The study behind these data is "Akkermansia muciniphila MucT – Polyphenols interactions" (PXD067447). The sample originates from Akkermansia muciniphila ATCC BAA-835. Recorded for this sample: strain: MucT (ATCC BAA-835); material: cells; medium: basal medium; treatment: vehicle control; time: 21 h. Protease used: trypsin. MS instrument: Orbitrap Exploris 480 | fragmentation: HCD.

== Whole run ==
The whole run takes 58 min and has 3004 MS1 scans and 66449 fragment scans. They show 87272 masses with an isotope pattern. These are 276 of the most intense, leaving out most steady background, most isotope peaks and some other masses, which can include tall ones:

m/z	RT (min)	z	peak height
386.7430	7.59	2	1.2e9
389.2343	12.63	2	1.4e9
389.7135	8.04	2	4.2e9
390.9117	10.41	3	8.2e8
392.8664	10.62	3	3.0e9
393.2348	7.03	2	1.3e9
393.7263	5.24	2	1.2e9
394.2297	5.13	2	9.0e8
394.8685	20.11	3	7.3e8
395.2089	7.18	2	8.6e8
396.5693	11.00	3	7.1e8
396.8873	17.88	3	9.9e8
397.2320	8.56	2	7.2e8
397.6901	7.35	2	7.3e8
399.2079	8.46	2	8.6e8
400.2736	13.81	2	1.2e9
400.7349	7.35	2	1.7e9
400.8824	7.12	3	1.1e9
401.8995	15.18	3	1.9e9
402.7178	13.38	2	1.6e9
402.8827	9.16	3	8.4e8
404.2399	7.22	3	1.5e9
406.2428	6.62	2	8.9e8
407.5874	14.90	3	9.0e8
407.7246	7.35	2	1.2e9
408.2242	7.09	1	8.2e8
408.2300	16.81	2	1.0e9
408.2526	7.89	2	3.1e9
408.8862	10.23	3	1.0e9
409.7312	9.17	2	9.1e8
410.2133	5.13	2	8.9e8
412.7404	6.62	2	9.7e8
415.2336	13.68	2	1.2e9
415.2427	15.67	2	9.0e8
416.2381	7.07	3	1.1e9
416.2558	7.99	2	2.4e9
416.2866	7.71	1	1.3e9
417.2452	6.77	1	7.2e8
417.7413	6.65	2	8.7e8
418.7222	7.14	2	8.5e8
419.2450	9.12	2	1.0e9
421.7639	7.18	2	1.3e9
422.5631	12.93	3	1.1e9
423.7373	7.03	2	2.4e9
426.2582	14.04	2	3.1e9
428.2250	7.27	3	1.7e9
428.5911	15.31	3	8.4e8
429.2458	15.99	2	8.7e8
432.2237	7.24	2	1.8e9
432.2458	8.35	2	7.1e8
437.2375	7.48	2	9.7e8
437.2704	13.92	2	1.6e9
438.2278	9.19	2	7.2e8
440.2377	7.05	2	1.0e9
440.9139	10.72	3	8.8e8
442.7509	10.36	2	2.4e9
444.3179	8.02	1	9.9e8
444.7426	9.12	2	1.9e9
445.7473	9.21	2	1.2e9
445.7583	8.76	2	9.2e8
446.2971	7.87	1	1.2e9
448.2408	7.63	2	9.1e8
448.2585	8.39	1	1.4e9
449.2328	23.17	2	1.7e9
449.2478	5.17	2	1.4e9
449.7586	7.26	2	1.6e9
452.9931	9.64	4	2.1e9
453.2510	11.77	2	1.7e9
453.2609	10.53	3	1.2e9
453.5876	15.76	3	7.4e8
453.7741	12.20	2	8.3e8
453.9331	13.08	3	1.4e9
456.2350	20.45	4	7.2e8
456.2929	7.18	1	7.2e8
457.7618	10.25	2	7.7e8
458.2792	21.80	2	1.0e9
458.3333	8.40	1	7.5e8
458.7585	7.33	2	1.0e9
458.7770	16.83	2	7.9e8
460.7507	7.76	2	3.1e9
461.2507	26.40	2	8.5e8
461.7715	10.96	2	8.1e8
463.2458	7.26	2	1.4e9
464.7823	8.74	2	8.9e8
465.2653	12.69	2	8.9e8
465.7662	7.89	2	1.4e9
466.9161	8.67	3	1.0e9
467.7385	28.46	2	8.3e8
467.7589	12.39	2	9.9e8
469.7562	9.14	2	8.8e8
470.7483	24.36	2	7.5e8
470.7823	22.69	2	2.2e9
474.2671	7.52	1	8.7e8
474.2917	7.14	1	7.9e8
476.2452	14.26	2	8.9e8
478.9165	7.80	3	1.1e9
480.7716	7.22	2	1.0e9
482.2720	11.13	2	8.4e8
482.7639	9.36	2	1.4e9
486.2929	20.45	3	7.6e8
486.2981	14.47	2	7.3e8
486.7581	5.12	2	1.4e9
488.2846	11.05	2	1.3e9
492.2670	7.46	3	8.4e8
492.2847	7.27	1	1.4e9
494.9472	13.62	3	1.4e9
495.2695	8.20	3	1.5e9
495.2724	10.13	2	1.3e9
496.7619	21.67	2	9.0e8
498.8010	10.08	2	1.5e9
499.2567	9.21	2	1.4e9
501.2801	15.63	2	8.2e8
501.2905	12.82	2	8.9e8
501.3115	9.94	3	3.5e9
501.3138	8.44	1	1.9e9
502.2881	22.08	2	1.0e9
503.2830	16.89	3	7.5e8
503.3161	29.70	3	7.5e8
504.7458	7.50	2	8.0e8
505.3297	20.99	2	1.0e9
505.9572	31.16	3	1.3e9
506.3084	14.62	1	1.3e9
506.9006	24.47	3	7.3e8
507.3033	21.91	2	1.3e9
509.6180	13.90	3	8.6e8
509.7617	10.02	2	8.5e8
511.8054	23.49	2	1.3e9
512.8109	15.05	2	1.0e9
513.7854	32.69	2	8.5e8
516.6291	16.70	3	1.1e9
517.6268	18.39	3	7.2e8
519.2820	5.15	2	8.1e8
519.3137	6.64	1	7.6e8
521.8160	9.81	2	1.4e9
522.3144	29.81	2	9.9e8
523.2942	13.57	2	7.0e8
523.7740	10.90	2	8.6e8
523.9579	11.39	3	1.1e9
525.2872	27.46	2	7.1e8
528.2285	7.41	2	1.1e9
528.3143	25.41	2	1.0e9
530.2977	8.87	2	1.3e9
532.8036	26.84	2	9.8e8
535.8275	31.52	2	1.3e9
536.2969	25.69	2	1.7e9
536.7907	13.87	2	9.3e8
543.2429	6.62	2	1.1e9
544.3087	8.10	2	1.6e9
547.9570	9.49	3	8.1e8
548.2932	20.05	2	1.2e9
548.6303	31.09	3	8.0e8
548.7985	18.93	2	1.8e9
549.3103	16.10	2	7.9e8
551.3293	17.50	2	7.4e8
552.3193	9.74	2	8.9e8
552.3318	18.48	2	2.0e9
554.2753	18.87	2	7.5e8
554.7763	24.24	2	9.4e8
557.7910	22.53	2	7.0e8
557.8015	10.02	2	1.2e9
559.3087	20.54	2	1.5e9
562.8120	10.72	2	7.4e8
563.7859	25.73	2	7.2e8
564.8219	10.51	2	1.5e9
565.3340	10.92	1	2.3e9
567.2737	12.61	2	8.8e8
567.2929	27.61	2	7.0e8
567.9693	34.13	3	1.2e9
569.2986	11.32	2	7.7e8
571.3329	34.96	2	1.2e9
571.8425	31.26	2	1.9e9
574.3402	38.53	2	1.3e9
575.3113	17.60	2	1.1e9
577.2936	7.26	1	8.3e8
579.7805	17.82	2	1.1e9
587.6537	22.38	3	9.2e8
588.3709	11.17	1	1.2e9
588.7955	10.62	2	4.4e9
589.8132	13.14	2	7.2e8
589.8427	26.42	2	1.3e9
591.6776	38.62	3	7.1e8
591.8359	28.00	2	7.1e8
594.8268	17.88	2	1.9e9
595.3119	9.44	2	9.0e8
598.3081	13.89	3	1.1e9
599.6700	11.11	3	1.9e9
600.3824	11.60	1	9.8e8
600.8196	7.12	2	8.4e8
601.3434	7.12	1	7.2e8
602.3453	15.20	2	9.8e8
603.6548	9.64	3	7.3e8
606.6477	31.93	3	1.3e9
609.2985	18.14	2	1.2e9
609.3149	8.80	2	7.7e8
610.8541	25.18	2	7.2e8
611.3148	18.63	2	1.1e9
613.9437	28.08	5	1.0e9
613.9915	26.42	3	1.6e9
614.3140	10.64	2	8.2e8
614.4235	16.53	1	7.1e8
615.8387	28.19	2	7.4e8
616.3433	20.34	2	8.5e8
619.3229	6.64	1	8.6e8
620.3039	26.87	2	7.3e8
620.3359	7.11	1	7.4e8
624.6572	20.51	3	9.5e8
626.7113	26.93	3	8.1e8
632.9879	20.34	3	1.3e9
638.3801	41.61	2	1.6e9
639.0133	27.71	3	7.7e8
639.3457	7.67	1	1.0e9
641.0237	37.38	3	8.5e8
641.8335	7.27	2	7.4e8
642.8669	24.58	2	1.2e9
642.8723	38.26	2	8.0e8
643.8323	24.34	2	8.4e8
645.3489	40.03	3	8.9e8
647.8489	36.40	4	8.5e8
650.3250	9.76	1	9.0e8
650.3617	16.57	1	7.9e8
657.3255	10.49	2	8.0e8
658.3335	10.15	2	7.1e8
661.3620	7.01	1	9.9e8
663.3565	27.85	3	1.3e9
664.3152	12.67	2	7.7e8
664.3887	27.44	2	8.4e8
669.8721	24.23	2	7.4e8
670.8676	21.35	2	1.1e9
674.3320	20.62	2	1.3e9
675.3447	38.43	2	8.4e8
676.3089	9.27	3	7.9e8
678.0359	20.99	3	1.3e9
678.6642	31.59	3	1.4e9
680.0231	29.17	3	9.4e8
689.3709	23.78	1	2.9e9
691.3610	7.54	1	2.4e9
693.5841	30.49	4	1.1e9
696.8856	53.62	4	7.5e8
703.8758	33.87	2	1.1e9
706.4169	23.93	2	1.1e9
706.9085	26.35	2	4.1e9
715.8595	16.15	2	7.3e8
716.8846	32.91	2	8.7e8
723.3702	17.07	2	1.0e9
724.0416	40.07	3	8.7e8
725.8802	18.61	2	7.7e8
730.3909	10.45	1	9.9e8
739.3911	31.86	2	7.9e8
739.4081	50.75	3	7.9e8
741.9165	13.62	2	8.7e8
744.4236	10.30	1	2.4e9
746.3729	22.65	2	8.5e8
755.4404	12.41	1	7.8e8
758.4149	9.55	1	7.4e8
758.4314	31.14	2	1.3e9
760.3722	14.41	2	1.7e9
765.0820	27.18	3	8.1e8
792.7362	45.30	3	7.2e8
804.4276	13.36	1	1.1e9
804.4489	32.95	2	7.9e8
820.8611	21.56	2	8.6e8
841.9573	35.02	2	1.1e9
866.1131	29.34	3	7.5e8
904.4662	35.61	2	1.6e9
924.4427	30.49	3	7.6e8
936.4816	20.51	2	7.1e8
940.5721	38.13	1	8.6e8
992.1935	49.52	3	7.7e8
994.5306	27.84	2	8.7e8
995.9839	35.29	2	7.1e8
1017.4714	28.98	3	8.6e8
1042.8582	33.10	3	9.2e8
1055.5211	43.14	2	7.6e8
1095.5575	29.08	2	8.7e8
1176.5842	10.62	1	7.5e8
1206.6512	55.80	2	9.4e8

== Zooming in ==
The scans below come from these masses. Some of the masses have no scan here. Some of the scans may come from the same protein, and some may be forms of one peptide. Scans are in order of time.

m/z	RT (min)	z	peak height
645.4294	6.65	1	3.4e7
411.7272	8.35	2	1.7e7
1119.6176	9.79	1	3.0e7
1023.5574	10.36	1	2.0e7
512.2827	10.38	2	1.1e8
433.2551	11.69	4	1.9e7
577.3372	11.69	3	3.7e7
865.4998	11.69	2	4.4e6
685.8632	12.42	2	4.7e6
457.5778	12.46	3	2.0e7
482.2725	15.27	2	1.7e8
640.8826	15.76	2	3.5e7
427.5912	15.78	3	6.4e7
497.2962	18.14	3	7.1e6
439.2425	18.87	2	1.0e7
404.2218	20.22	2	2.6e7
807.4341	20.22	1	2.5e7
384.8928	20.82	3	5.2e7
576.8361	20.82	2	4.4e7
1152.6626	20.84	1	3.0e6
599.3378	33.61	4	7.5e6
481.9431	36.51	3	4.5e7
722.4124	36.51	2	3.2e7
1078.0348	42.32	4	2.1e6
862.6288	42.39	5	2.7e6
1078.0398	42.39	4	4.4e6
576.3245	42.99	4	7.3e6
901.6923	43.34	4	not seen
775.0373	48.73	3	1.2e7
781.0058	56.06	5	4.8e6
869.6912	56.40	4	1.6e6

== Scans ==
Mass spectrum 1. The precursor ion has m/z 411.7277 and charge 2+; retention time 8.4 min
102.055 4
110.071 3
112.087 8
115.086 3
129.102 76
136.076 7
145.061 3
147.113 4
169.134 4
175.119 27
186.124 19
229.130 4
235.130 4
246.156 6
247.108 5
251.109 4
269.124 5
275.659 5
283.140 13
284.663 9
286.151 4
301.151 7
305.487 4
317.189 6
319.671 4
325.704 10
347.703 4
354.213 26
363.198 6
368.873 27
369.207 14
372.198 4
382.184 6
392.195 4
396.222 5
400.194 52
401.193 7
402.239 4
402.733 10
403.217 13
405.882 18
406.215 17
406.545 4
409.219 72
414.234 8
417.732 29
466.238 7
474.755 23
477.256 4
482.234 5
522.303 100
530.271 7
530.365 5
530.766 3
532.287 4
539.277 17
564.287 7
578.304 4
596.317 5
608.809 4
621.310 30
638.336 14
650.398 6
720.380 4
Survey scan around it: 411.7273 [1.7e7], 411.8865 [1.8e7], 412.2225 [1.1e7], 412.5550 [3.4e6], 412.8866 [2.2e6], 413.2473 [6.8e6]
Best match: DGKIYAR (0.99)
Source protein: Peptidase M20 (Amuc_1759, B2UMM1)
Matched peaks:
175.119 → y1
246.156 → y2
409.219 → y3
522.303 → y4
650.398 → y5
325.704 → y5^2
354.213 → y6^2
301.151 → b3
414.234 → b4
229.130 → y2-NH3
392.195 → y3-NH3
317.189 → y5-NH3^2
283.140 → b3-H2O
396.222 → b4-H2O
145.061 → a2
403.217 → precursor-NH3^2
112.087 → immonium R-NH3
136.076 → immonium Y

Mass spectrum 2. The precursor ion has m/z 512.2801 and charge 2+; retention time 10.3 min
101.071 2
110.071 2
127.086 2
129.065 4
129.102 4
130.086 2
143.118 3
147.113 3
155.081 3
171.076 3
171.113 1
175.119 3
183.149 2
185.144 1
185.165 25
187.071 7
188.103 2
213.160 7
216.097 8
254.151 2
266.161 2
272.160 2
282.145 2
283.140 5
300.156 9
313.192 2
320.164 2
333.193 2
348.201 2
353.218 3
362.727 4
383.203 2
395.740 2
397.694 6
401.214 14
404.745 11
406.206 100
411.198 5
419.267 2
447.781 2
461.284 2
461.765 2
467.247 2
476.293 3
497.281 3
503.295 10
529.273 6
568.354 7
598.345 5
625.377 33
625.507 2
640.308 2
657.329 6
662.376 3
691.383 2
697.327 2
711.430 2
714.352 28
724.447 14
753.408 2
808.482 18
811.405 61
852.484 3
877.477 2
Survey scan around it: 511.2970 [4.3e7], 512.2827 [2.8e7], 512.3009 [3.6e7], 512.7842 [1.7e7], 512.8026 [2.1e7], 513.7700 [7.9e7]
Best match: LVPGQQPER (0.90)
Source protein: Peptidase M20 (Amuc_1759, B2UMM1)
Matched peaks:
175.119 → y1
401.214 → y3
529.273 → y4
657.329 → y5
714.352 → y6
811.405 → y7
406.206 → y7^2
213.160 → b2
383.203 → y3-H2O
640.308 → y5-NH3
320.164 → y5-H2O^2
697.327 → y6-NH3
397.694 → y7-NH3^2
185.165 → a2
127.086 → int(PG-CO)
155.081 → int(PG)
254.151 → int(VPG)
283.140 → int(PGQ)
411.198 → int(PGQQ)
101.071 → immonium Q
Likely also present: EGLVGPRPAK [z=2] - y1 147.113, b2 187.071, b3 300.156, y5 568.354, y6 625.377, y7 724.447

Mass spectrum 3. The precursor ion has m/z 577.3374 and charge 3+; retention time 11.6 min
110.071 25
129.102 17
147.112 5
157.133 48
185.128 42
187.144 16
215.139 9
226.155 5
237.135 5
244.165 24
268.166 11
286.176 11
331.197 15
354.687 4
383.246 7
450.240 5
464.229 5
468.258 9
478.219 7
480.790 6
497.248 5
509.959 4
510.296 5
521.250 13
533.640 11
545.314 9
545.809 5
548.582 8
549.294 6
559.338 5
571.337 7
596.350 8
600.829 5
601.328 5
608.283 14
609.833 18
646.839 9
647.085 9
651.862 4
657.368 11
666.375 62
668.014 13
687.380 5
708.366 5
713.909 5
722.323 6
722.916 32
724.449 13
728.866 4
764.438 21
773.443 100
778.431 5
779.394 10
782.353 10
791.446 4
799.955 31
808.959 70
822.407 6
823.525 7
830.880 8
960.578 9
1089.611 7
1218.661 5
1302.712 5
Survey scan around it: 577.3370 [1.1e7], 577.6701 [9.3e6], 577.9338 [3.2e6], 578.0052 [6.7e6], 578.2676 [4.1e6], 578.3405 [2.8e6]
Best match: IATLLEEHVKKHSPK (0.99)
Source protein: Peptidase M20 (Amuc_1759, B2UMM1)
Matched peaks:
147.112 → y1
244.165 → y2
331.197 → y3
468.258 → y4
596.350 → y5
724.449 → y6
960.578 → y8
480.790 → y8^2
1089.611 → y9
545.314 → y9^2
1218.661 → y10
609.833 → y10^2
666.375 → y11^2
722.916 → y12^2
773.443 → y13^2
808.959 → y14^2
185.128 → b2
286.176 → b3
129.102 → y1-H2O
226.155 → y2-H2O
450.240 → y4-H2O
600.829 → y10-H2O^2
657.368 → y11-H2O^2
713.909 → y12-H2O^2
764.438 → y13-H2O^2
799.955 → y14-H2O^2
268.166 → b3-H2O
157.133 → a2
571.337 → precursor-H2O^3
187.144 → int(TL-CO)
215.139 → int(TL)
237.135 → int(HV)
110.071 → immonium H
601.328 → y10-H2O^2 isotope

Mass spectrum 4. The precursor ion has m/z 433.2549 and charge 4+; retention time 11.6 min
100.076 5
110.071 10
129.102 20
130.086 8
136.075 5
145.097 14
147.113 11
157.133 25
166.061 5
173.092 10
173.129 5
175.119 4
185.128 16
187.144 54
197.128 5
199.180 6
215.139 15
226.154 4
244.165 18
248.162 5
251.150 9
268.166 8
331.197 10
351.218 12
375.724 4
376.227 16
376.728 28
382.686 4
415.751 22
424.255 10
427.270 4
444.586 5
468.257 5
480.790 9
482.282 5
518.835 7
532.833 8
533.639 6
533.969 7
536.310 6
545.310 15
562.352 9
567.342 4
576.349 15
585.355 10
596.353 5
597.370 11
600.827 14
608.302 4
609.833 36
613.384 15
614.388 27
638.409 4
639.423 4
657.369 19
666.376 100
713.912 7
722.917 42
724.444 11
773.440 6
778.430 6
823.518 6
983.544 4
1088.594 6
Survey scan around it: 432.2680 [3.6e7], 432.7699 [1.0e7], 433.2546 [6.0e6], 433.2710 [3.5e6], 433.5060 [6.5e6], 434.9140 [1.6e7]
Same neutral mass as scan 3, in a different charge state and at about the same time. Recurring here: that scan's y5, y6, y8^2, y9^2, y10^2, y11^2, y12^2 and y13^2.
Best match: IATLLEEHVKKHSPK (0.99)
Source protein: Peptidase M20 (Amuc_1759, B2UMM1)
Matched peaks:
147.113 → y1
244.165 → y2
331.197 → y3
468.257 → y4
596.353 → y5
724.444 → y6
823.518 → y7
480.790 → y8^2
545.310 → y9^2
609.833 → y10^2
666.376 → y11^2
444.586 → y11^3
722.917 → y12^2
482.282 → y12^3
773.440 → y13^2
185.128 → b2
129.102 → y1-H2O
130.086 → y1-NH3
226.154 → y2-H2O
536.310 → y9-H2O^2
600.827 → y10-H2O^2
657.369 → y11-H2O^2
713.912 → y12-H2O^2
268.166 → b3-H2O
157.133 → a2
145.097 → int(AT-CO)
173.092 → int(AT)
187.144 → int(TL-CO)
197.128 → int(TL-H2O)
215.139 → int(TL)
110.071 → immonium H

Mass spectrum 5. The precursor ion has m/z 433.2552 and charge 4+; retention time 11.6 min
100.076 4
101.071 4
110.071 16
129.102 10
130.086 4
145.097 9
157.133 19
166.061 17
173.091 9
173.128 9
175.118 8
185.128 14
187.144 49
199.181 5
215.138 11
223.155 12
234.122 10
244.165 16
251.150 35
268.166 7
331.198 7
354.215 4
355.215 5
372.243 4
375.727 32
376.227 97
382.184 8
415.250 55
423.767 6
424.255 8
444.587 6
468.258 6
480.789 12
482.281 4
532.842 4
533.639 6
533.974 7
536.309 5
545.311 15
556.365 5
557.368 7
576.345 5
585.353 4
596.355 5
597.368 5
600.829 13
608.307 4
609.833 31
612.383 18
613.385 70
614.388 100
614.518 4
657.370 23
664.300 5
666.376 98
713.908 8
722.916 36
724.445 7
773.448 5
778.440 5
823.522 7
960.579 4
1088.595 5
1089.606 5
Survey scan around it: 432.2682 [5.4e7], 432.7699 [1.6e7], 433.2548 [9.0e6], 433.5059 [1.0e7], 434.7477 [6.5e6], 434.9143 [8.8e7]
The same precursor as scan 4 and at about the same time. The peaks in common include scan 4's y8^2, y9^2, y10^2, y11^2, y11^3, y12^2, y12^3 and y13^2.
Best match: IATLLEEHVKKHSPK (0.99)
Source protein: Peptidase M20 (Amuc_1759, B2UMM1)
Matched peaks:
244.165 → y2
331.198 → y3
468.258 → y4
596.355 → y5
724.445 → y6
823.522 → y7
960.579 → y8
480.789 → y8^2
1089.606 → y9
545.311 → y9^2
609.833 → y10^2
666.376 → y11^2
444.587 → y11^3
722.916 → y12^2
482.281 → y12^3
773.448 → y13^2
185.128 → b2
129.102 → y1-H2O
130.086 → y1-NH3
354.215 → y6-NH3^2
536.309 → y9-H2O^2
600.829 → y10-H2O^2
657.370 → y11-H2O^2
713.908 → y12-H2O^2
268.166 → b3-H2O
157.133 → a2
110.071 → immonium H

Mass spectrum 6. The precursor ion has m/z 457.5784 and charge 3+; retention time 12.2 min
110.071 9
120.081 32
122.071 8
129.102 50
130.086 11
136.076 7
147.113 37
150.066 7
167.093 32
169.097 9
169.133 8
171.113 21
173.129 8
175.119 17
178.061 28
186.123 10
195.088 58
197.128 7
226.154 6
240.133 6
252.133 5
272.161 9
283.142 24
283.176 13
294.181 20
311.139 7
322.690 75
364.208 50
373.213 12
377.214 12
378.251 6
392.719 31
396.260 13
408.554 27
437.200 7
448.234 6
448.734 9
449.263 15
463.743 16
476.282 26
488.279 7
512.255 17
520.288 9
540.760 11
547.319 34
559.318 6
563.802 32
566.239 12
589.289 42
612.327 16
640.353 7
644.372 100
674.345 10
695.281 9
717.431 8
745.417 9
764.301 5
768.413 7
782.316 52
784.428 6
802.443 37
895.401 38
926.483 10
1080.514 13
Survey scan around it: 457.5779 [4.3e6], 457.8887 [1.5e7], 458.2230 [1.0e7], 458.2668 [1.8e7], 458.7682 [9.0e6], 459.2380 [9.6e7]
Best match: FPSISAQKEHAR (0.90)
Source protein: Peptidase M20 (Amuc_1759, B2UMM1)
Matched peaks:
175.119 → y1
512.255 → y4
640.353 → y5
768.413 → y6
926.483 → y8
463.743 → y8^2
520.288 → y9^2
563.802 → y10^2
612.327 → y11^2
408.554 → y11^3
110.071 → immonium H
120.081 → immonium F
Likely also present: IGTPAVTTR [z=2] - b2 171.113, b3 272.161, y3 377.214, y4 476.282, y5 547.319, y6 644.372, y7 745.417, y8 802.443

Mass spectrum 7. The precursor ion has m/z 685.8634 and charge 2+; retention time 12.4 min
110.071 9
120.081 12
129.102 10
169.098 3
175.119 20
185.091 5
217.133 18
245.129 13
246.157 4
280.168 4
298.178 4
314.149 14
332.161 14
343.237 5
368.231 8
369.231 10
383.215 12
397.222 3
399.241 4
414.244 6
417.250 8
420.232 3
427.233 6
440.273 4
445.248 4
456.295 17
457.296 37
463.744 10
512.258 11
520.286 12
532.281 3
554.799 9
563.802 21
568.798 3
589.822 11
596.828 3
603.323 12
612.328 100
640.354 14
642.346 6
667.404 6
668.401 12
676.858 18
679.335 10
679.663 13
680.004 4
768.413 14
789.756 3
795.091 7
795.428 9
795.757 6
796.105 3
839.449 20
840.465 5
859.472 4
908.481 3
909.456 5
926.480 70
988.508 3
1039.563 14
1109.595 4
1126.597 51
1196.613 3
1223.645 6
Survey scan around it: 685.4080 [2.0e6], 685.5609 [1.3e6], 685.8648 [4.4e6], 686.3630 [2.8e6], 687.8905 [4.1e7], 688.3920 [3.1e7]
The same neutral mass as scan 6, at another charge and at about the same time. Recurring here: that scan's y4, y5, y6, y8, y8^2, y9^2, y10^2 and y11^2.
Best match: FPSISAQKEHAR (0.99)
Source protein: Peptidase M20 (Amuc_1759, B2UMM1)
Matched peaks:
175.119 → y1
246.157 → y2
383.215 → y3
512.258 → y4
640.354 → y5
768.413 → y6
839.449 → y7
420.232 → y7^2
926.480 → y8
463.744 → y8^2
1039.563 → y9
520.286 → y9^2
1126.597 → y10
563.802 → y10^2
1223.645 → y11
612.328 → y11^2
245.129 → b2
332.161 → b3
445.248 → b4
532.281 → b5
859.472 → b8
988.508 → b9
1196.613 → b11
909.456 → y8-NH3
554.799 → y10-H2O^2
314.149 → b3-H2O
427.233 → b4-H2O
217.133 → a2
417.250 → a4
676.858 → precursor-H2O^2
185.091 → int(PS)
280.168 → int(PSI-H2O)
298.178 → int(PSI)
110.071 → immonium H
120.081 → immonium F

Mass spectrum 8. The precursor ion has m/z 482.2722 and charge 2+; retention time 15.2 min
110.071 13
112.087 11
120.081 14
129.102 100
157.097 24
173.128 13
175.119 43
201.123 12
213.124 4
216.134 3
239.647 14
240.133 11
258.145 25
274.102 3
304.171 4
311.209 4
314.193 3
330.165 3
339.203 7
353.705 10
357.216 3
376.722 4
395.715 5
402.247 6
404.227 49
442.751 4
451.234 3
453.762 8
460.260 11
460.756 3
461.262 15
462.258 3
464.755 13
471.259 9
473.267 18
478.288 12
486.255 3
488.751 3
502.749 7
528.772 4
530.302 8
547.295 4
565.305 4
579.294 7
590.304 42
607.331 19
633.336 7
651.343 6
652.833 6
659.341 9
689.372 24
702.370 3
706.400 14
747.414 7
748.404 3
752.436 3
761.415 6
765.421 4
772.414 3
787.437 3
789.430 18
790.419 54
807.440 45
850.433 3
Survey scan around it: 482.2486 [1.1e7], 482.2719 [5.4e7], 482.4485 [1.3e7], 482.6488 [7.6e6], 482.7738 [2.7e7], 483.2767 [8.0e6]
Best match: GVTVEFRR (0.99)
Source protein: Peptidase M20 (Amuc_1759, B2UMM1)
Matched peaks:
175.119 → y1
478.288 → y3
607.331 → y4
304.171 → y4^2
706.400 → y5
353.705 → y5^2
807.440 → y6
404.227 → y6^2
453.762 → y7^2
157.097 → b2
258.145 → b3
357.216 → b4
486.255 → b5
789.430 → b7
314.193 → y2-NH3
461.262 → y3-NH3
590.304 → y4-NH3
689.372 → y5-NH3
790.419 → y6-NH3
395.715 → y6-NH3^2
240.133 → b3-H2O
339.203 → b4-H2O
129.102 → a2
473.267 → precursor-H2O^2
173.128 → int(VT-CO)
201.123 → int(VT)
330.165 → int(TVE)
112.087 → immonium R-NH3
120.081 → immonium F

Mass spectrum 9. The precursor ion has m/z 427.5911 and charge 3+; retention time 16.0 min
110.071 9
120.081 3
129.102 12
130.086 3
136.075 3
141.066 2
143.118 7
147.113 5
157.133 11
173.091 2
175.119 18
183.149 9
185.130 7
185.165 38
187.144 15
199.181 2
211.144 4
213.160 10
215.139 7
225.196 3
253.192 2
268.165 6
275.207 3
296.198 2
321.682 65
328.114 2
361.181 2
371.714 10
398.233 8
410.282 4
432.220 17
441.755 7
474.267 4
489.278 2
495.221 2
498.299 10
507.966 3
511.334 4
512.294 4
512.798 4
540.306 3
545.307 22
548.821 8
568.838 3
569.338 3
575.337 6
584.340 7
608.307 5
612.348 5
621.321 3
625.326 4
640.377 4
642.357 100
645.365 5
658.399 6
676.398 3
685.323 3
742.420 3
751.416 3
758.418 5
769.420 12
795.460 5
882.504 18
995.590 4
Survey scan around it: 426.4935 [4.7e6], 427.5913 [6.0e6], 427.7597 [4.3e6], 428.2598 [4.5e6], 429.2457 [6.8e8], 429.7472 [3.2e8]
Compared with scan 3, the neutral mass is about 449.24 Da lighter. Shared peaks include scan 3's b2 and y1. Shifted by that mass, divided by the ion's charge: that scan's y6 to 275.207 (y2 here), y8 to 511.334 (y4 here), y9 to 640.377 (y5 here), y10 to 769.420 (y6 here), y11^2 to 441.755 (y7^2 here).
Best match: IATLLEEHVKK (0.99)
Source protein: Peptidase M20 (Amuc_1759, B2UMM1)
Matched peaks:
147.113 → y1
275.207 → y2
511.334 → y4
640.377 → y5
769.420 → y6
882.504 → y7
441.755 → y7^2
995.590 → y8
498.299 → y8^2
548.821 → y9^2
584.340 → y10^2
185.130 → b2
129.102 → y1-H2O
130.086 → y1-NH3
751.416 → y6-H2O
540.306 → y9-NH3^2
575.337 → y10-H2O^2
268.165 → b3-H2O
157.133 → a2
495.221 → int(EEHV)
110.071 → immonium H

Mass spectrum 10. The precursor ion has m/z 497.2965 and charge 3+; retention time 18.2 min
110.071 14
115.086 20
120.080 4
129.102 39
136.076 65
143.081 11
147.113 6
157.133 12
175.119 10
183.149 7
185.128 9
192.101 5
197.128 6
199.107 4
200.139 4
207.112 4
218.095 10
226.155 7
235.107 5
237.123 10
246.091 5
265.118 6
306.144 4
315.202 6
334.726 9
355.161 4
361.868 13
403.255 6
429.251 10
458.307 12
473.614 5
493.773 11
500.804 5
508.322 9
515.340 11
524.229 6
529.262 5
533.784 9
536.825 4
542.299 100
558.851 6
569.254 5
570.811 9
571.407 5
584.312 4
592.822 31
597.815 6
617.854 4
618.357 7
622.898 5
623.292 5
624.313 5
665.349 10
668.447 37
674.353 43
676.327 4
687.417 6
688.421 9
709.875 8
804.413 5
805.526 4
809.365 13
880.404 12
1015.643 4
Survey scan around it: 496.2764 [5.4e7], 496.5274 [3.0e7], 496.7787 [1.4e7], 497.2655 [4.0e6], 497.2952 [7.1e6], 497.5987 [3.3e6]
Best match: AC(pam)KTPLHPIVLAR (0.70); another sequence or form (0.30)
Source protein: Peptidase M20 (Amuc_1759, B2UMM1), if the peptide is right
Matched peaks:
175.119 → y1
458.307 → y4
668.447 → y6
334.726 → y6^2
403.255 → y7^2
1015.643 → y9
508.322 → y9^2
558.851 → y10^2
622.898 → y11^2
473.614 → y12^3
246.091 → b2
804.413 → b7-H2O
218.095 → a2
110.071 → immonium H

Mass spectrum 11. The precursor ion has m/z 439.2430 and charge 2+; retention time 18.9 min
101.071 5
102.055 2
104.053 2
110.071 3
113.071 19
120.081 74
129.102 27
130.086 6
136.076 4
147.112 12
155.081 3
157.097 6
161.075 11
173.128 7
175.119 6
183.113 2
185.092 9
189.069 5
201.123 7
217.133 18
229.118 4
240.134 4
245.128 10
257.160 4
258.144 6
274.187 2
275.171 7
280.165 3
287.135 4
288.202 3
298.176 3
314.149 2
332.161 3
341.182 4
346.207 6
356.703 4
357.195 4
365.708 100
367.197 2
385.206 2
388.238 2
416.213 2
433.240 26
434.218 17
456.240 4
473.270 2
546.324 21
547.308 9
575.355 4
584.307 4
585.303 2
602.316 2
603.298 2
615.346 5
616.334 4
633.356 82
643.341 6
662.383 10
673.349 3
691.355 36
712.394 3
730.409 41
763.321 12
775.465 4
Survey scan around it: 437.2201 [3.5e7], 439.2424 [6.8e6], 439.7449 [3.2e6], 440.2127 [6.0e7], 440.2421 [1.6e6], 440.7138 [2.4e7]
Compared with scan 7, this peptide measures about 493.24 Da lighter. Shared peaks include that scan's b2 and b3. Moved by the same mass: scan 7's y5 to 147.112 (y1 here), y6 to 275.171 (y2 here), y7 to 346.207 (y3 here), y8 to 433.240 (y4 here), y9 to 546.324 (y5 here).
Best match: FPSISAQK (0.99)
Source protein: Peptidase M20 (Amuc_1759, B2UMM1)
Matched peaks:
147.112 → y1
275.171 → y2
346.207 → y3
433.240 → y4
546.324 → y5
633.356 → y6
730.409 → y7
365.708 → y7^2
245.128 → b2
332.161 → b3
129.102 → y1-H2O
130.086 → y1-NH3
257.160 → y2-H2O
258.144 → y2-NH3
416.213 → y4-NH3
615.346 → y6-H2O
616.334 → y6-NH3
712.394 → y7-H2O
356.703 → y7-H2O^2
357.195 → y7-NH3^2
314.149 → b3-H2O
585.303 → b6-H2O
217.133 → a2
157.097 → int(PS-CO)
173.128 → int(SI-CO)
183.113 → int(SI-H2O)
185.092 → int(PS)
201.123 → int(SI)
280.165 → int(PSI-H2O)
287.135 → int(SAQ)
298.176 → int(PSI)
385.206 → int(PSIS)
584.307 → int(PSISAQ)
101.071 → immonium Q
120.081 → immonium F

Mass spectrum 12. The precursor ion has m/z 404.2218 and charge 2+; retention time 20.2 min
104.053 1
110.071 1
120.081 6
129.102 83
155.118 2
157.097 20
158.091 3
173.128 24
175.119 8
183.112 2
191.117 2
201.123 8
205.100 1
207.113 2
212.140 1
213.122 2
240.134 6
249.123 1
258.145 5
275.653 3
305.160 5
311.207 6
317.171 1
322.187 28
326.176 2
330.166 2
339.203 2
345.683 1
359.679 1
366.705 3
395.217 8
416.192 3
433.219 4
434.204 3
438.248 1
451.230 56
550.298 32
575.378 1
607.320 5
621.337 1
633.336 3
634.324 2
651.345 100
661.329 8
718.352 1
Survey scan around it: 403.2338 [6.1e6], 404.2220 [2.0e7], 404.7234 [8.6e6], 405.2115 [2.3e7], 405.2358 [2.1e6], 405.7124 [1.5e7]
Relative to scan 8, the neutral mass is about 156.10 Da lighter. Recurring here: scan 8's b2, b3 and y1. Moved by the same mass, divided by the ion's charge: that scan's y3 to 322.187 (y2 here), y4 to 451.230 (y3 here), y5 to 550.298 (y4 here), y5^2 to 275.653 (y4^2 here), y6 to 651.345 (y5 here).
Best match: GVTVEFR (0.99)
Source protein: Peptidase M20 (Amuc_1759, B2UMM1)
Matched peaks:
175.119 → y1
322.187 → y2
451.230 → y3
550.298 → y4
275.653 → y4^2
651.345 → y5
326.176 → y5^2
157.097 → b2
258.145 → b3
158.091 → y1-NH3
305.160 → y2-NH3
433.219 → y3-H2O
434.204 → y3-NH3
634.324 → y5-NH3
317.171 → y5-H2O^2
366.705 → y6-H2O^2
240.134 → b3-H2O
339.203 → b4-H2O
129.102 → a2
395.217 → precursor-H2O^2
173.128 → int(VT-CO)
183.112 → int(VT-H2O)
201.123 → int(VT)
330.166 → int(TVE)
120.081 → immonium F

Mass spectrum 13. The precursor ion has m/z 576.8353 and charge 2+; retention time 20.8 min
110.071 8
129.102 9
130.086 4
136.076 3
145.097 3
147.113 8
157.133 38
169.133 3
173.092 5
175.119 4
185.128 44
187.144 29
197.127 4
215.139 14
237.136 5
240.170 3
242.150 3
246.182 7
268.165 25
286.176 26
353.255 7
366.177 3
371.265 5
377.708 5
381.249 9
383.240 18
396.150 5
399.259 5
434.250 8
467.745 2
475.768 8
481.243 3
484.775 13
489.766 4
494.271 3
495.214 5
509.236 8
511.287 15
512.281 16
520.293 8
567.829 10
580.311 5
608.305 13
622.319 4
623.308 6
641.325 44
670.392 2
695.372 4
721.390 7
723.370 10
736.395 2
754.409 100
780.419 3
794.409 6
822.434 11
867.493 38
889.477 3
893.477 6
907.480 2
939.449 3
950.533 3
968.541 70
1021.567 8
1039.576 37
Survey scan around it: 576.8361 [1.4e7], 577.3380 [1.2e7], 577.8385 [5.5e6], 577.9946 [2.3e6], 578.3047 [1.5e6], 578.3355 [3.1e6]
Against scan 9, this peptide measures about 128.10 Da lighter. Shared peaks include that scan's b2 and y1. Moved by the same mass, divided by the ion's charge: that scan's y4 to 383.240 (y3 here), y5 to 512.281 (y4 here), y6 to 641.325 (y5 here), y7 to 754.409 (y6 here), y7^2 to 377.708 (y6^2 here).
Best match: IATLLEEHVK (0.99)
Source protein: Peptidase M20 (Amuc_1759, B2UMM1)
Matched peaks:
147.113 → y1
246.182 → y2
383.240 → y3
512.281 → y4
641.325 → y5
754.409 → y6
377.708 → y6^2
867.493 → y7
434.250 → y7^2
968.541 → y8
484.775 → y8^2
1039.576 → y9
520.293 → y9^2
185.128 → b2
286.176 → b3
399.259 → b4
907.480 → b8
129.102 → y1-H2O
130.086 → y1-NH3
494.271 → y4-H2O
623.308 → y5-H2O
736.395 → y6-H2O
950.533 → y8-H2O
475.768 → y8-H2O^2
1021.567 → y9-H2O
511.287 → y9-H2O^2
268.165 → b3-H2O
381.249 → b4-H2O
889.477 → b8-H2O
157.133 → a2
371.265 → a4
567.829 → precursor-H2O^2
145.097 → int(AT-CO)
173.092 → int(AT)
187.144 → int(TL-CO)
197.127 → int(TL-H2O)
215.139 → int(TL)
237.136 → int(HV)
366.177 → int(EHV)
396.150 → int(EEH)
509.236 → int(LEEH)
110.071 → immonium H

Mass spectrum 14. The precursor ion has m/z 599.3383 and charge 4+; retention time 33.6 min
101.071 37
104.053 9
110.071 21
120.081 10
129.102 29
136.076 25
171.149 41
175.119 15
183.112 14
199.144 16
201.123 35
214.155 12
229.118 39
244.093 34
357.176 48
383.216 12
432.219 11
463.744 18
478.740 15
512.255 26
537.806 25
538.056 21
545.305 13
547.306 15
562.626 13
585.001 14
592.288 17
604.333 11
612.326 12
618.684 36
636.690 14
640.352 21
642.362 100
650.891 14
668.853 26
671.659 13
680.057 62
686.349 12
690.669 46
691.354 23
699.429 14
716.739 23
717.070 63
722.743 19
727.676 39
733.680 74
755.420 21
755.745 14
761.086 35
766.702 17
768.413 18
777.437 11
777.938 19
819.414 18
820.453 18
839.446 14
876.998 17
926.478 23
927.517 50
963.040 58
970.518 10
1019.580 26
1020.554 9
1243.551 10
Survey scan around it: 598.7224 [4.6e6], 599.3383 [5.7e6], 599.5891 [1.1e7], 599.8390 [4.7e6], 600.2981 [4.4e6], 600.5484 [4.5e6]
Compared with scan 6, the neutral mass is about 1023.61 Da heavier. Shared peaks include scan 6's y1, y4, y5, y6, y8, y8^2 and y11^2.
Best match: LDQLATLLRFPSISAQKEHAR (0.99)
Source protein: Peptidase M20 (Amuc_1759, B2UMM1)
Matched peaks:
175.119 → y1
383.216 → y3
512.255 → y4
640.352 → y5
768.413 → y6
839.446 → y7
926.478 → y8
463.744 → y8^2
612.326 → y11^2
820.453 → y14^2
547.306 → y14^3
876.998 → y15^2
585.001 → y15^3
927.517 → y16^2
618.684 → y16^3
963.040 → y17^2
642.362 → y17^3
1019.580 → y18^2
680.057 → y18^3
722.743 → y19^3
761.086 → y20^3
229.118 → b2
357.176 → b3
717.070 → b19^3
201.123 → a2
244.093 → int(DQ)
101.071 → immonium Q
110.071 → immonium H
120.081 → immonium F

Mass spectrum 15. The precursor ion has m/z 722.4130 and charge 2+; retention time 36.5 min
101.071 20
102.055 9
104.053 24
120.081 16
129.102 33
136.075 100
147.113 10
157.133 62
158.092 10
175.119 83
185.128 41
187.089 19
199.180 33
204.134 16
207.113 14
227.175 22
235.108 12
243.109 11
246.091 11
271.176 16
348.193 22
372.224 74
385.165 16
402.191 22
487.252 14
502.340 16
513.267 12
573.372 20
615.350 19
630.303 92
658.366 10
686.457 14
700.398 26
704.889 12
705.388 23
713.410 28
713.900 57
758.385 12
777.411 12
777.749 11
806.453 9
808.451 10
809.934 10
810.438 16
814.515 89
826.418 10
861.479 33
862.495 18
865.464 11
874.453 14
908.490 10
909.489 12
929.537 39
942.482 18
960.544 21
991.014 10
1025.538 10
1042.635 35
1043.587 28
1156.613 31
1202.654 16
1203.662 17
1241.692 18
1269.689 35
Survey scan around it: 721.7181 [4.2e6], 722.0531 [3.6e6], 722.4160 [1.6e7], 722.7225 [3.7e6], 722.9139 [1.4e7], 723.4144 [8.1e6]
Best match: MNRLDQLATLLR (0.99)
Source protein: Peptidase M20 (Amuc_1759, B2UMM1)
Matched peaks:
175.119 → y1
502.340 → y4
573.372 → y5
686.457 → y6
814.515 → y7
929.537 → y8
1042.635 → y9
246.091 → b2
402.191 → b3
630.303 → b5
942.482 → b8
1156.613 → b10
1269.689 → b11
158.092 → y1-NH3
271.176 → y2-NH3
385.165 → b3-NH3
513.267 → b9-H2O^2
713.410 → precursor-H2O^2
713.900 → precursor-NH3^2
199.180 → int(LL-CO)
227.175 → int(LL)
101.071 → immonium Q
104.053 → immonium M
Likely also present: ALYAQSCLLNQVFVKDPAGK [z=3] - y1 147.113, b2 185.128, y2 204.134, b3 348.193, y4 372.224, y5 487.252, y6 615.350, y8 861.479, y11 1202.654

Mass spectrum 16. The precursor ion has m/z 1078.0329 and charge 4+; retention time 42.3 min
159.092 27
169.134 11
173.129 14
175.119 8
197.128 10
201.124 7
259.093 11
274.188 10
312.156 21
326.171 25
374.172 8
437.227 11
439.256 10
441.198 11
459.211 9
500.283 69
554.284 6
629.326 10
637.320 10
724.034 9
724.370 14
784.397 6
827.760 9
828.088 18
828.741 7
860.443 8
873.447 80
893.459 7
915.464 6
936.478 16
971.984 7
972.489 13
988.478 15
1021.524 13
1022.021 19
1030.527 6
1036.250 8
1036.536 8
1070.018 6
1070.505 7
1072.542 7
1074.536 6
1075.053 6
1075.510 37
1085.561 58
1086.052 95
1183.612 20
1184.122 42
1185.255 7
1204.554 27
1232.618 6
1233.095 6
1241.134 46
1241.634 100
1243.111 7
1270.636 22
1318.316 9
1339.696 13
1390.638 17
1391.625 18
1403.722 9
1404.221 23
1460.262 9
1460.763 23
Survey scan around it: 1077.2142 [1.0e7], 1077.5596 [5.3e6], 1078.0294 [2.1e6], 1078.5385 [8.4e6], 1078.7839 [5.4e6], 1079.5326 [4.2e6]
Best match: SPREEGKPTVLIYGHYDVQPVDPVELWESDPFEPEVR (0.90)
Source protein: Peptidase M20 (Amuc_1759, B2UMM1)
Matched peaks:
175.119 → y1
274.188 → y2
500.283 → y4
629.326 → y5
873.447 → y7
437.227 → y7^2
988.478 → y8
1075.510 → y9
1204.554 → y10
1390.638 → y11
1070.505 → y18^2
784.397 → b7
971.984 → b17^2
1021.524 → b18^2
1085.561 → b19^2
724.034 → b19^3
1183.612 → b21^2
1241.134 → b22^2
827.760 → b22^3
1403.722 → b25^2
1460.262 → b26^2
1270.636 → b33^3
1233.095 → y21-NH3^2
1232.618 → b22-NH3^2
169.134 → int(PV-CO)
173.129 → int(TV-CO)
197.128 → int(PV)
201.124 → int(TV)
259.093 → int(EE)
312.156 → int(PVD)
326.171 → int(PVE)
374.172 → int(PFE)
439.256 → int(PVEL)
441.198 → int(DPVE)
637.320 → int(PVDPVE)
159.092 → immonium W
724.370 → b19^3 isotope
828.088 → b22^3 isotope
972.489 → b17^2 isotope
1022.021 → b18^2 isotope
1184.122 → b21^2 isotope
1241.634 → b22^2 isotope
1404.221 → b25^2 isotope
1460.763 → b26^2 isotope

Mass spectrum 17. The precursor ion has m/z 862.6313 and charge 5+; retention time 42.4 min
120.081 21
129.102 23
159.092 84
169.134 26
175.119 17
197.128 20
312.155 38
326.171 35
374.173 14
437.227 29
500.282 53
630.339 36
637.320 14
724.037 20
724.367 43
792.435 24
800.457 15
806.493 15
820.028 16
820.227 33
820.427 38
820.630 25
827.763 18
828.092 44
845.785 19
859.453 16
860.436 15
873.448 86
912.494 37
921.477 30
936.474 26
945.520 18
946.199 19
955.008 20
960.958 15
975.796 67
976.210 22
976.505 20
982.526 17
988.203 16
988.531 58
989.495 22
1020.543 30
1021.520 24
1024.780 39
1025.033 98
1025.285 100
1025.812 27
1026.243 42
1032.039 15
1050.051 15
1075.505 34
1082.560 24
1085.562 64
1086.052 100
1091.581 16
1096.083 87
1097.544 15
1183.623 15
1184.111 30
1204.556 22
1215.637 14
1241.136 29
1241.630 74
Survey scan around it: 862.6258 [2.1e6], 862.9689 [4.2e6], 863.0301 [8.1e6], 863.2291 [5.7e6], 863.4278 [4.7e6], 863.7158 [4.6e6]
The same neutral mass as scan 16, at another charge and at about the same time. The peaks in common include that scan's b22^2, b22^3, y1, y4, y7, y7^2, y9 and y10.
Best match: SPREEGKPTVLIYGHYDVQPVDPVELWESDPFEPEVR (0.90)
Source protein: Peptidase M20 (Amuc_1759, B2UMM1)
Matched peaks:
175.119 → y1
500.282 → y4
873.448 → y7
437.227 → y7^2
1075.505 → y9
1204.556 → y10
1021.520 → b18^2
1085.562 → b19^2
724.037 → b19^3
1183.623 → b21^2
1241.136 → b22^2
827.763 → b22^3
312.155 → int(PVD)
326.171 → int(PVE)
374.173 → int(PFE)
637.320 → int(PVDPVE)
120.081 → immonium F
159.092 → immonium W
724.367 → b19^3 isotope
828.092 → b22^3 isotope
1241.630 → b22^2 isotope

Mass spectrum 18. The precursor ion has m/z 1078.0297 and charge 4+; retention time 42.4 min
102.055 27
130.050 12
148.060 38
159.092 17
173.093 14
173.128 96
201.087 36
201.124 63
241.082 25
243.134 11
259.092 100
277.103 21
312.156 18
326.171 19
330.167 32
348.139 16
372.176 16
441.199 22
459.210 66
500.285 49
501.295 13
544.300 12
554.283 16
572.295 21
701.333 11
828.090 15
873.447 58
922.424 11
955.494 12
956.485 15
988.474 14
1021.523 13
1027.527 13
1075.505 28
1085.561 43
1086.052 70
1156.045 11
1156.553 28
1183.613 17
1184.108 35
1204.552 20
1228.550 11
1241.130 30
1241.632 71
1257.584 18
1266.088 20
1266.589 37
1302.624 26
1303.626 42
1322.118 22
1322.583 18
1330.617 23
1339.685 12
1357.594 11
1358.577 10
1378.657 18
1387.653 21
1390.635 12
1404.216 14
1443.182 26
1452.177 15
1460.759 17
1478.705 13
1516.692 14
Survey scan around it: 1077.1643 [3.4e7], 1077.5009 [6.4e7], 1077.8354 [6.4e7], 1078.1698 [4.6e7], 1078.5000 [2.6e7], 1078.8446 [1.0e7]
The same precursor as scan 16 and at about the same time. The peaks in common include scan 16's b21^2, b22^2, y4, y7, y8, y9, y10 and y11.
Best match: SPREEGKPTVLIYGHYDVQPVDPVELWESDPFEPEVR (0.90)
Source protein: Peptidase M20 (Amuc_1759, B2UMM1)
Matched peaks:
500.285 → y4
873.447 → y7
988.474 → y8
1075.505 → y9
1204.552 → y10
1390.635 → y11
1021.523 → b18^2
1085.561 → b19^2
1183.613 → b21^2
1241.130 → b22^2
102.055 → immonium E
159.092 → immonium W
1184.108 → b21^2 isotope
1241.632 → b22^2 isotope
Likely also present: SLEEIEGYFTTGKMPEDPKMIGEGIEAEE [z=3] - y1 148.060, b2 201.124, y2 277.103, b3 330.167, y3 348.139, b4 459.210, b5 572.295, b6 701.333, y12 1302.624

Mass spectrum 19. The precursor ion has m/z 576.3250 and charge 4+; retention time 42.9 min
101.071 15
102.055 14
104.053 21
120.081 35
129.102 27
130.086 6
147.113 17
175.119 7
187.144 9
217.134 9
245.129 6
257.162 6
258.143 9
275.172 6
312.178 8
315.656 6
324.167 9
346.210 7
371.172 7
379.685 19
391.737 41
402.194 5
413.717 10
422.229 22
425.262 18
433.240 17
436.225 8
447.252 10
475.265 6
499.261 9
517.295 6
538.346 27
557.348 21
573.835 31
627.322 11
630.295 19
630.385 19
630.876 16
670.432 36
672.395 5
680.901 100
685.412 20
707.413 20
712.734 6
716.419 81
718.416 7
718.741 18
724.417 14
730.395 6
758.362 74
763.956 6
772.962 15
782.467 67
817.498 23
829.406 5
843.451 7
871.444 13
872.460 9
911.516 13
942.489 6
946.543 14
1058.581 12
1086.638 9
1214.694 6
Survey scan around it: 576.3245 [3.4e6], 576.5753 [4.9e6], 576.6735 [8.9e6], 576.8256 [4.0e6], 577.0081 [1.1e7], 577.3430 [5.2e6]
Compared with scan 15, this peptide measures about 858.46 Da heavier. The peaks in common include scan 15's b3, b5 and b8.
Best match: MNRLDQLATLLRFPSISAQK (0.99)
Source protein: Peptidase M20 (Amuc_1759, B2UMM1)
Matched peaks:
147.113 → y1
275.172 → y2
346.210 → y3
433.240 → y4
517.295 → y9^2
573.835 → y10^2
630.385 → y11^2
680.901 → y12^2
716.419 → y13^2
772.962 → y14^2
724.417 → y19^3
402.194 → b3
258.143 → b4^2
630.295 → b5
315.656 → b5^2
758.362 → b6
379.685 → b6^2
871.444 → b7
436.225 → b7^2
942.489 → b8
129.102 → y1-H2O
130.086 → y1-NH3
257.162 → y2-H2O
672.395 → y12-NH3^2
707.413 → y13-H2O^2
763.956 → y14-H2O^2
371.172 → b6-NH3^2
843.451 → a7
217.134 → int(FP-CO)
245.129 → int(FP)
499.261 → int(NRLD)
101.071 → immonium Q
104.053 → immonium M
120.081 → immonium F
Likely also present: KMALILFEPFIIHR [z=3] - y1 175.119, y2 312.178, y3 425.262, y4 538.346, b5 557.348, b6 670.432, y5 685.412, y6 782.467, b7 817.498, y7 911.516, b8 946.543, y8 1058.581

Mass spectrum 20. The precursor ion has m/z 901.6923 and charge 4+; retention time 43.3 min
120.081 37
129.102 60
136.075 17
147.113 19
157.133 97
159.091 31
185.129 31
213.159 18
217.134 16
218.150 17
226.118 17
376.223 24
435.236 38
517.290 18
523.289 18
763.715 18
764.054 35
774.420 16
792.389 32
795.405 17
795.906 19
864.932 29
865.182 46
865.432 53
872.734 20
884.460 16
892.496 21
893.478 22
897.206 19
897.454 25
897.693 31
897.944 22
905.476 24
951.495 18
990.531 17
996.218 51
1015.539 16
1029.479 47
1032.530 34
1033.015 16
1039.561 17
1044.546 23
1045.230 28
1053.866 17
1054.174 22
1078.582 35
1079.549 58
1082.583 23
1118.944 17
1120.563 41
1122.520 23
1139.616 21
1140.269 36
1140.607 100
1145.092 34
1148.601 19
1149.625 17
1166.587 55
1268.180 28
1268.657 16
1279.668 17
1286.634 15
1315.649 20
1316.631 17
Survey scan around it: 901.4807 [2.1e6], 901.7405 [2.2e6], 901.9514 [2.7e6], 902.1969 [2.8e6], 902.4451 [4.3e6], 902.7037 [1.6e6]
Best match: FPSISAQKEHARDVSDCADWLVDKLSGMGLEAK (0.90)
Source protein: Peptidase M20 (Amuc_1759, B2UMM1)
Matched peaks:
147.113 → y1
218.150 → y2
517.290 → y5
792.389 → y8
905.476 → y9
1148.601 → y11
1120.563 → y31^3
864.932 → y32^4
1029.479 → b19^2
1122.520 → b20^2
129.102 → y1-H2O
217.134 → a2
897.206 → precursor-H2O^4
897.454 → precursor-NH3^4
120.081 → immonium F
159.091 → immonium W
865.182 → y32^4 isotope
865.432 → y32^4 2nd isotope

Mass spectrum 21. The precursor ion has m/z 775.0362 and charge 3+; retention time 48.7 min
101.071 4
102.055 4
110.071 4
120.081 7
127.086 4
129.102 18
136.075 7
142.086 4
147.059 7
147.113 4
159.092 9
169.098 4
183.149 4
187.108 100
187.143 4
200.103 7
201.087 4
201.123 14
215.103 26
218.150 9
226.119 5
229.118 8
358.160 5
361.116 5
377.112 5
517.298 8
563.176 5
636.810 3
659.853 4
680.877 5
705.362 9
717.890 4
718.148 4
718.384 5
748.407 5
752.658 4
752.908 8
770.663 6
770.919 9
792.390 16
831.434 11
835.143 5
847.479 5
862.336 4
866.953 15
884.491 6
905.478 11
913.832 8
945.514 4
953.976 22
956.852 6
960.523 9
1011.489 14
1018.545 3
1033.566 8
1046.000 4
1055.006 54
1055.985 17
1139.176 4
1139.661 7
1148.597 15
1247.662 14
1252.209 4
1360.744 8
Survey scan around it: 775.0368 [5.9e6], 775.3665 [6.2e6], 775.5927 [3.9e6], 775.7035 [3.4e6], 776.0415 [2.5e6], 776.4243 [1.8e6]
Compared with scan 20, this peptide measures about 1280.65 Da lighter. The peaks in common include that scan's y1, y2, y5, y8, y9 and y11.
Best match: DVSDC(pam)ADWLVDKLSGMGLEAK (0.90)
Source protein: Peptidase M20 (Amuc_1759, B2UMM1)
Matched peaks:
147.113 → y1
218.150 → y2
517.298 → y5
705.362 → y7
792.390 → y8
905.478 → y9
1033.566 → y10
1148.597 → y11
1247.662 → y12
1360.744 → y13
680.877 → y13^2
831.434 → y15^2
866.953 → y16^2
953.976 → y17^2
1011.489 → y18^2
1055.006 → y19^2
215.103 → b2
129.102 → y1-H2O
201.123 → y2-NH3
1046.000 → y19-H2O^2
187.108 → a2
201.087 → int(EA)
361.116 → int(DC(pam)A)
377.112 → int(SDC(pam))
102.055 → immonium E
159.092 → immonium W

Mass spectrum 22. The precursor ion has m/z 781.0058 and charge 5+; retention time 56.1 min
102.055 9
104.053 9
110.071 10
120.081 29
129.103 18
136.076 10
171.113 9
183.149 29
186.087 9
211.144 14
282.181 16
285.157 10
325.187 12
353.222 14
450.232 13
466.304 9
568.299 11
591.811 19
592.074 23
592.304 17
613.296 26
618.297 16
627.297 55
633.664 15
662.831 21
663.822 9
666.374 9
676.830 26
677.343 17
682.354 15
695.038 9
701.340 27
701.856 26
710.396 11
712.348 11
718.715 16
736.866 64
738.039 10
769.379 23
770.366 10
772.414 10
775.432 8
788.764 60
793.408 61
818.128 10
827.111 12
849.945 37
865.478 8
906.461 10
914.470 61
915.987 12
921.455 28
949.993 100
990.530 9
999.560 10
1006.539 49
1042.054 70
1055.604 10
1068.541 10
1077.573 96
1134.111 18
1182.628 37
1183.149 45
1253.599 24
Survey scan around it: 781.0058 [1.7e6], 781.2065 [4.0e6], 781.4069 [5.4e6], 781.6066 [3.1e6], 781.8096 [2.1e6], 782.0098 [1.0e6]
Best match: GPSADLHSGVFGGAVANPIAALAEIIASFHDEEGRVAVR (0.90)
Source protein: Peptidase M20 (Amuc_1759, B2UMM1)
Matched peaks:
701.340 → y12^2
736.866 → y13^2
793.408 → y14^2
849.945 → y15^2
914.470 → y16^2
949.993 → y17^2
633.664 → y17^3
1006.539 → y18^2
1042.054 → y19^2
695.038 → y19^3
1077.573 → y20^2
718.715 → y20^3
1134.111 → y21^2
1182.628 → y22^2
788.764 → y22^3
921.455 → b10
1253.599 → b14
627.297 → b14^2
676.830 → b15^2
712.348 → b16^2
769.379 → b17^2
618.297 → b14-H2O^2
171.113 → int(AV)
183.149 → int(PI-CO)
186.087 → int(AN)
211.144 → int(PI)
282.181 → int(PIA)
285.157 → int(VAN)
325.187 → int(NPI)
353.222 → int(PIAA)
466.304 → int(PIAAL)
102.055 → immonium E
110.071 → immonium H
120.081 → immonium F

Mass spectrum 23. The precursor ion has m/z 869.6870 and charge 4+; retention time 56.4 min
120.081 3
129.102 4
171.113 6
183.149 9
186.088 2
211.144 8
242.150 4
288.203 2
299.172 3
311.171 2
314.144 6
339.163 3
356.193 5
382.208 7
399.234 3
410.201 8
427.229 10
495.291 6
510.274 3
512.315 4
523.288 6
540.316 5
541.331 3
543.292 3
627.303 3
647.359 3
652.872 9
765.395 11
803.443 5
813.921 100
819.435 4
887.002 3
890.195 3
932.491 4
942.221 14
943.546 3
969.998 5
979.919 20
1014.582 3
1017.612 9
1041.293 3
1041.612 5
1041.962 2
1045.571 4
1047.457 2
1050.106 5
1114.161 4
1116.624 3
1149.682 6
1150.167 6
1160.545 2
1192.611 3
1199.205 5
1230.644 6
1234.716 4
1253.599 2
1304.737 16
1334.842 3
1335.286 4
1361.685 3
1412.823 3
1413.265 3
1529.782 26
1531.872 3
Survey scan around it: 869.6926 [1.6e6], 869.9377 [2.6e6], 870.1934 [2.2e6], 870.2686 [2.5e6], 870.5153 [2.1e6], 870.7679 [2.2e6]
Against scan 22, this peptide measures about 425.27 Da lighter. Shared peaks include scan 22's b14 and b14^2. Moved by the same mass, divided by the ion's charge: scan 22's y22^2 to 969.998 (y18^2 here).
Best match: GPSADLHSGVFGGAVANPIAALAEIIASFHDEEGR (0.60); another sequence or form (0.40)
Source protein: Peptidase M20 (Amuc_1759, B2UMM1), if the peptide is right
Matched peaks:
1047.457 → y9
1160.545 → y10
969.998 → y18^2
765.395 → y22^3
1253.599 → b14
627.303 → b14^2
120.081 → immonium F

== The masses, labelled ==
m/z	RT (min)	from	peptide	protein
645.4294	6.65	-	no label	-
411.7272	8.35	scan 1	DGKIYAR	Peptidase M20 (B2UMM1)
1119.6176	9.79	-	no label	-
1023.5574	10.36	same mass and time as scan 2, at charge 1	LVPGQQPER	Peptidase M20 (B2UMM1)
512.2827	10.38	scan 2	LVPGQQPER	Peptidase M20 (B2UMM1)
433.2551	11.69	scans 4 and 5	IATLLEEHVKKHSPK	Peptidase M20 (B2UMM1)
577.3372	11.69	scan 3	IATLLEEHVKKHSPK	Peptidase M20 (B2UMM1)
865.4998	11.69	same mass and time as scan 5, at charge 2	IATLLEEHVKKHSPK	Peptidase M20 (B2UMM1)
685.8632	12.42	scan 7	FPSISAQKEHAR	Peptidase M20 (B2UMM1)
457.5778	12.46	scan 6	FPSISAQKEHAR	Peptidase M20 (B2UMM1)
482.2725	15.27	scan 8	GVTVEFRR	Peptidase M20 (B2UMM1)
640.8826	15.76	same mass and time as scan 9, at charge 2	IATLLEEHVKK	Peptidase M20 (B2UMM1)
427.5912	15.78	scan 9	IATLLEEHVKK	Peptidase M20 (B2UMM1)
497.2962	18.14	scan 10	AC(pam)KTPLHPIVLAR (uncertain)	Peptidase M20 (B2UMM1), if the peptide is right
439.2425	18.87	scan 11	FPSISAQK	Peptidase M20 (B2UMM1)
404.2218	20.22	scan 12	GVTVEFR	Peptidase M20 (B2UMM1)
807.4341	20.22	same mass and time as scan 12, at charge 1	GVTVEFR	Peptidase M20 (B2UMM1)
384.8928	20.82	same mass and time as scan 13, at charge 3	IATLLEEHVK	Peptidase M20 (B2UMM1)
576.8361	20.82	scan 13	IATLLEEHVK	Peptidase M20 (B2UMM1)
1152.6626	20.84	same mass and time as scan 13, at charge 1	IATLLEEHVK	Peptidase M20 (B2UMM1)
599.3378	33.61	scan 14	LDQLATLLRFPSISAQKEHAR	Peptidase M20 (B2UMM1)
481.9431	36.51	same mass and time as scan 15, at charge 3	MNRLDQLATLLR	Peptidase M20 (B2UMM1)
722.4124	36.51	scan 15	MNRLDQLATLLR	Peptidase M20 (B2UMM1)
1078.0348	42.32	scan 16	SPREEGKPTVLIYGHYDVQPVDPVELWESDPFEPEVR	Peptidase M20 (B2UMM1)
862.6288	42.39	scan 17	SPREEGKPTVLIYGHYDVQPVDPVELWESDPFEPEVR	Peptidase M20 (B2UMM1)
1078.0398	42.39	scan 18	SPREEGKPTVLIYGHYDVQPVDPVELWESDPFEPEVR	Peptidase M20 (B2UMM1)
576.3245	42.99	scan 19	MNRLDQLATLLRFPSISAQK	Peptidase M20 (B2UMM1)
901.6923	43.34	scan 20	FPSISAQKEHARDVSDCADWLVDKLSGMGLEAK	Peptidase M20 (B2UMM1)
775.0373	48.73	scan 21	DVSDC(pam)ADWLVDKLSGMGLEAK	Peptidase M20 (B2UMM1)
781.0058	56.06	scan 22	GPSADLHSGVFGGAVANPIAALAEIIASFHDEEGRVAVR	Peptidase M20 (B2UMM1)
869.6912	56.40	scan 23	GPSADLHSGVFGGAVANPIAALAEIIASFHDEEGR (uncertain)	Peptidase M20 (B2UMM1), if the peptide is right

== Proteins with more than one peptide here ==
- Scans 1, 2, 3, 4, 5, 6, 7, 8, 9, 11, 12, 13, 14, 15, 16, 17, 18, 19, 20, 21 and 22: 16 peptides of Peptidase M20 (Amuc_1759, B2UMM1). These scans cover residues 20-64, 78-121, 214-252 and 337-368 of its 465 residues. Scans 10 and 23 may belong here too.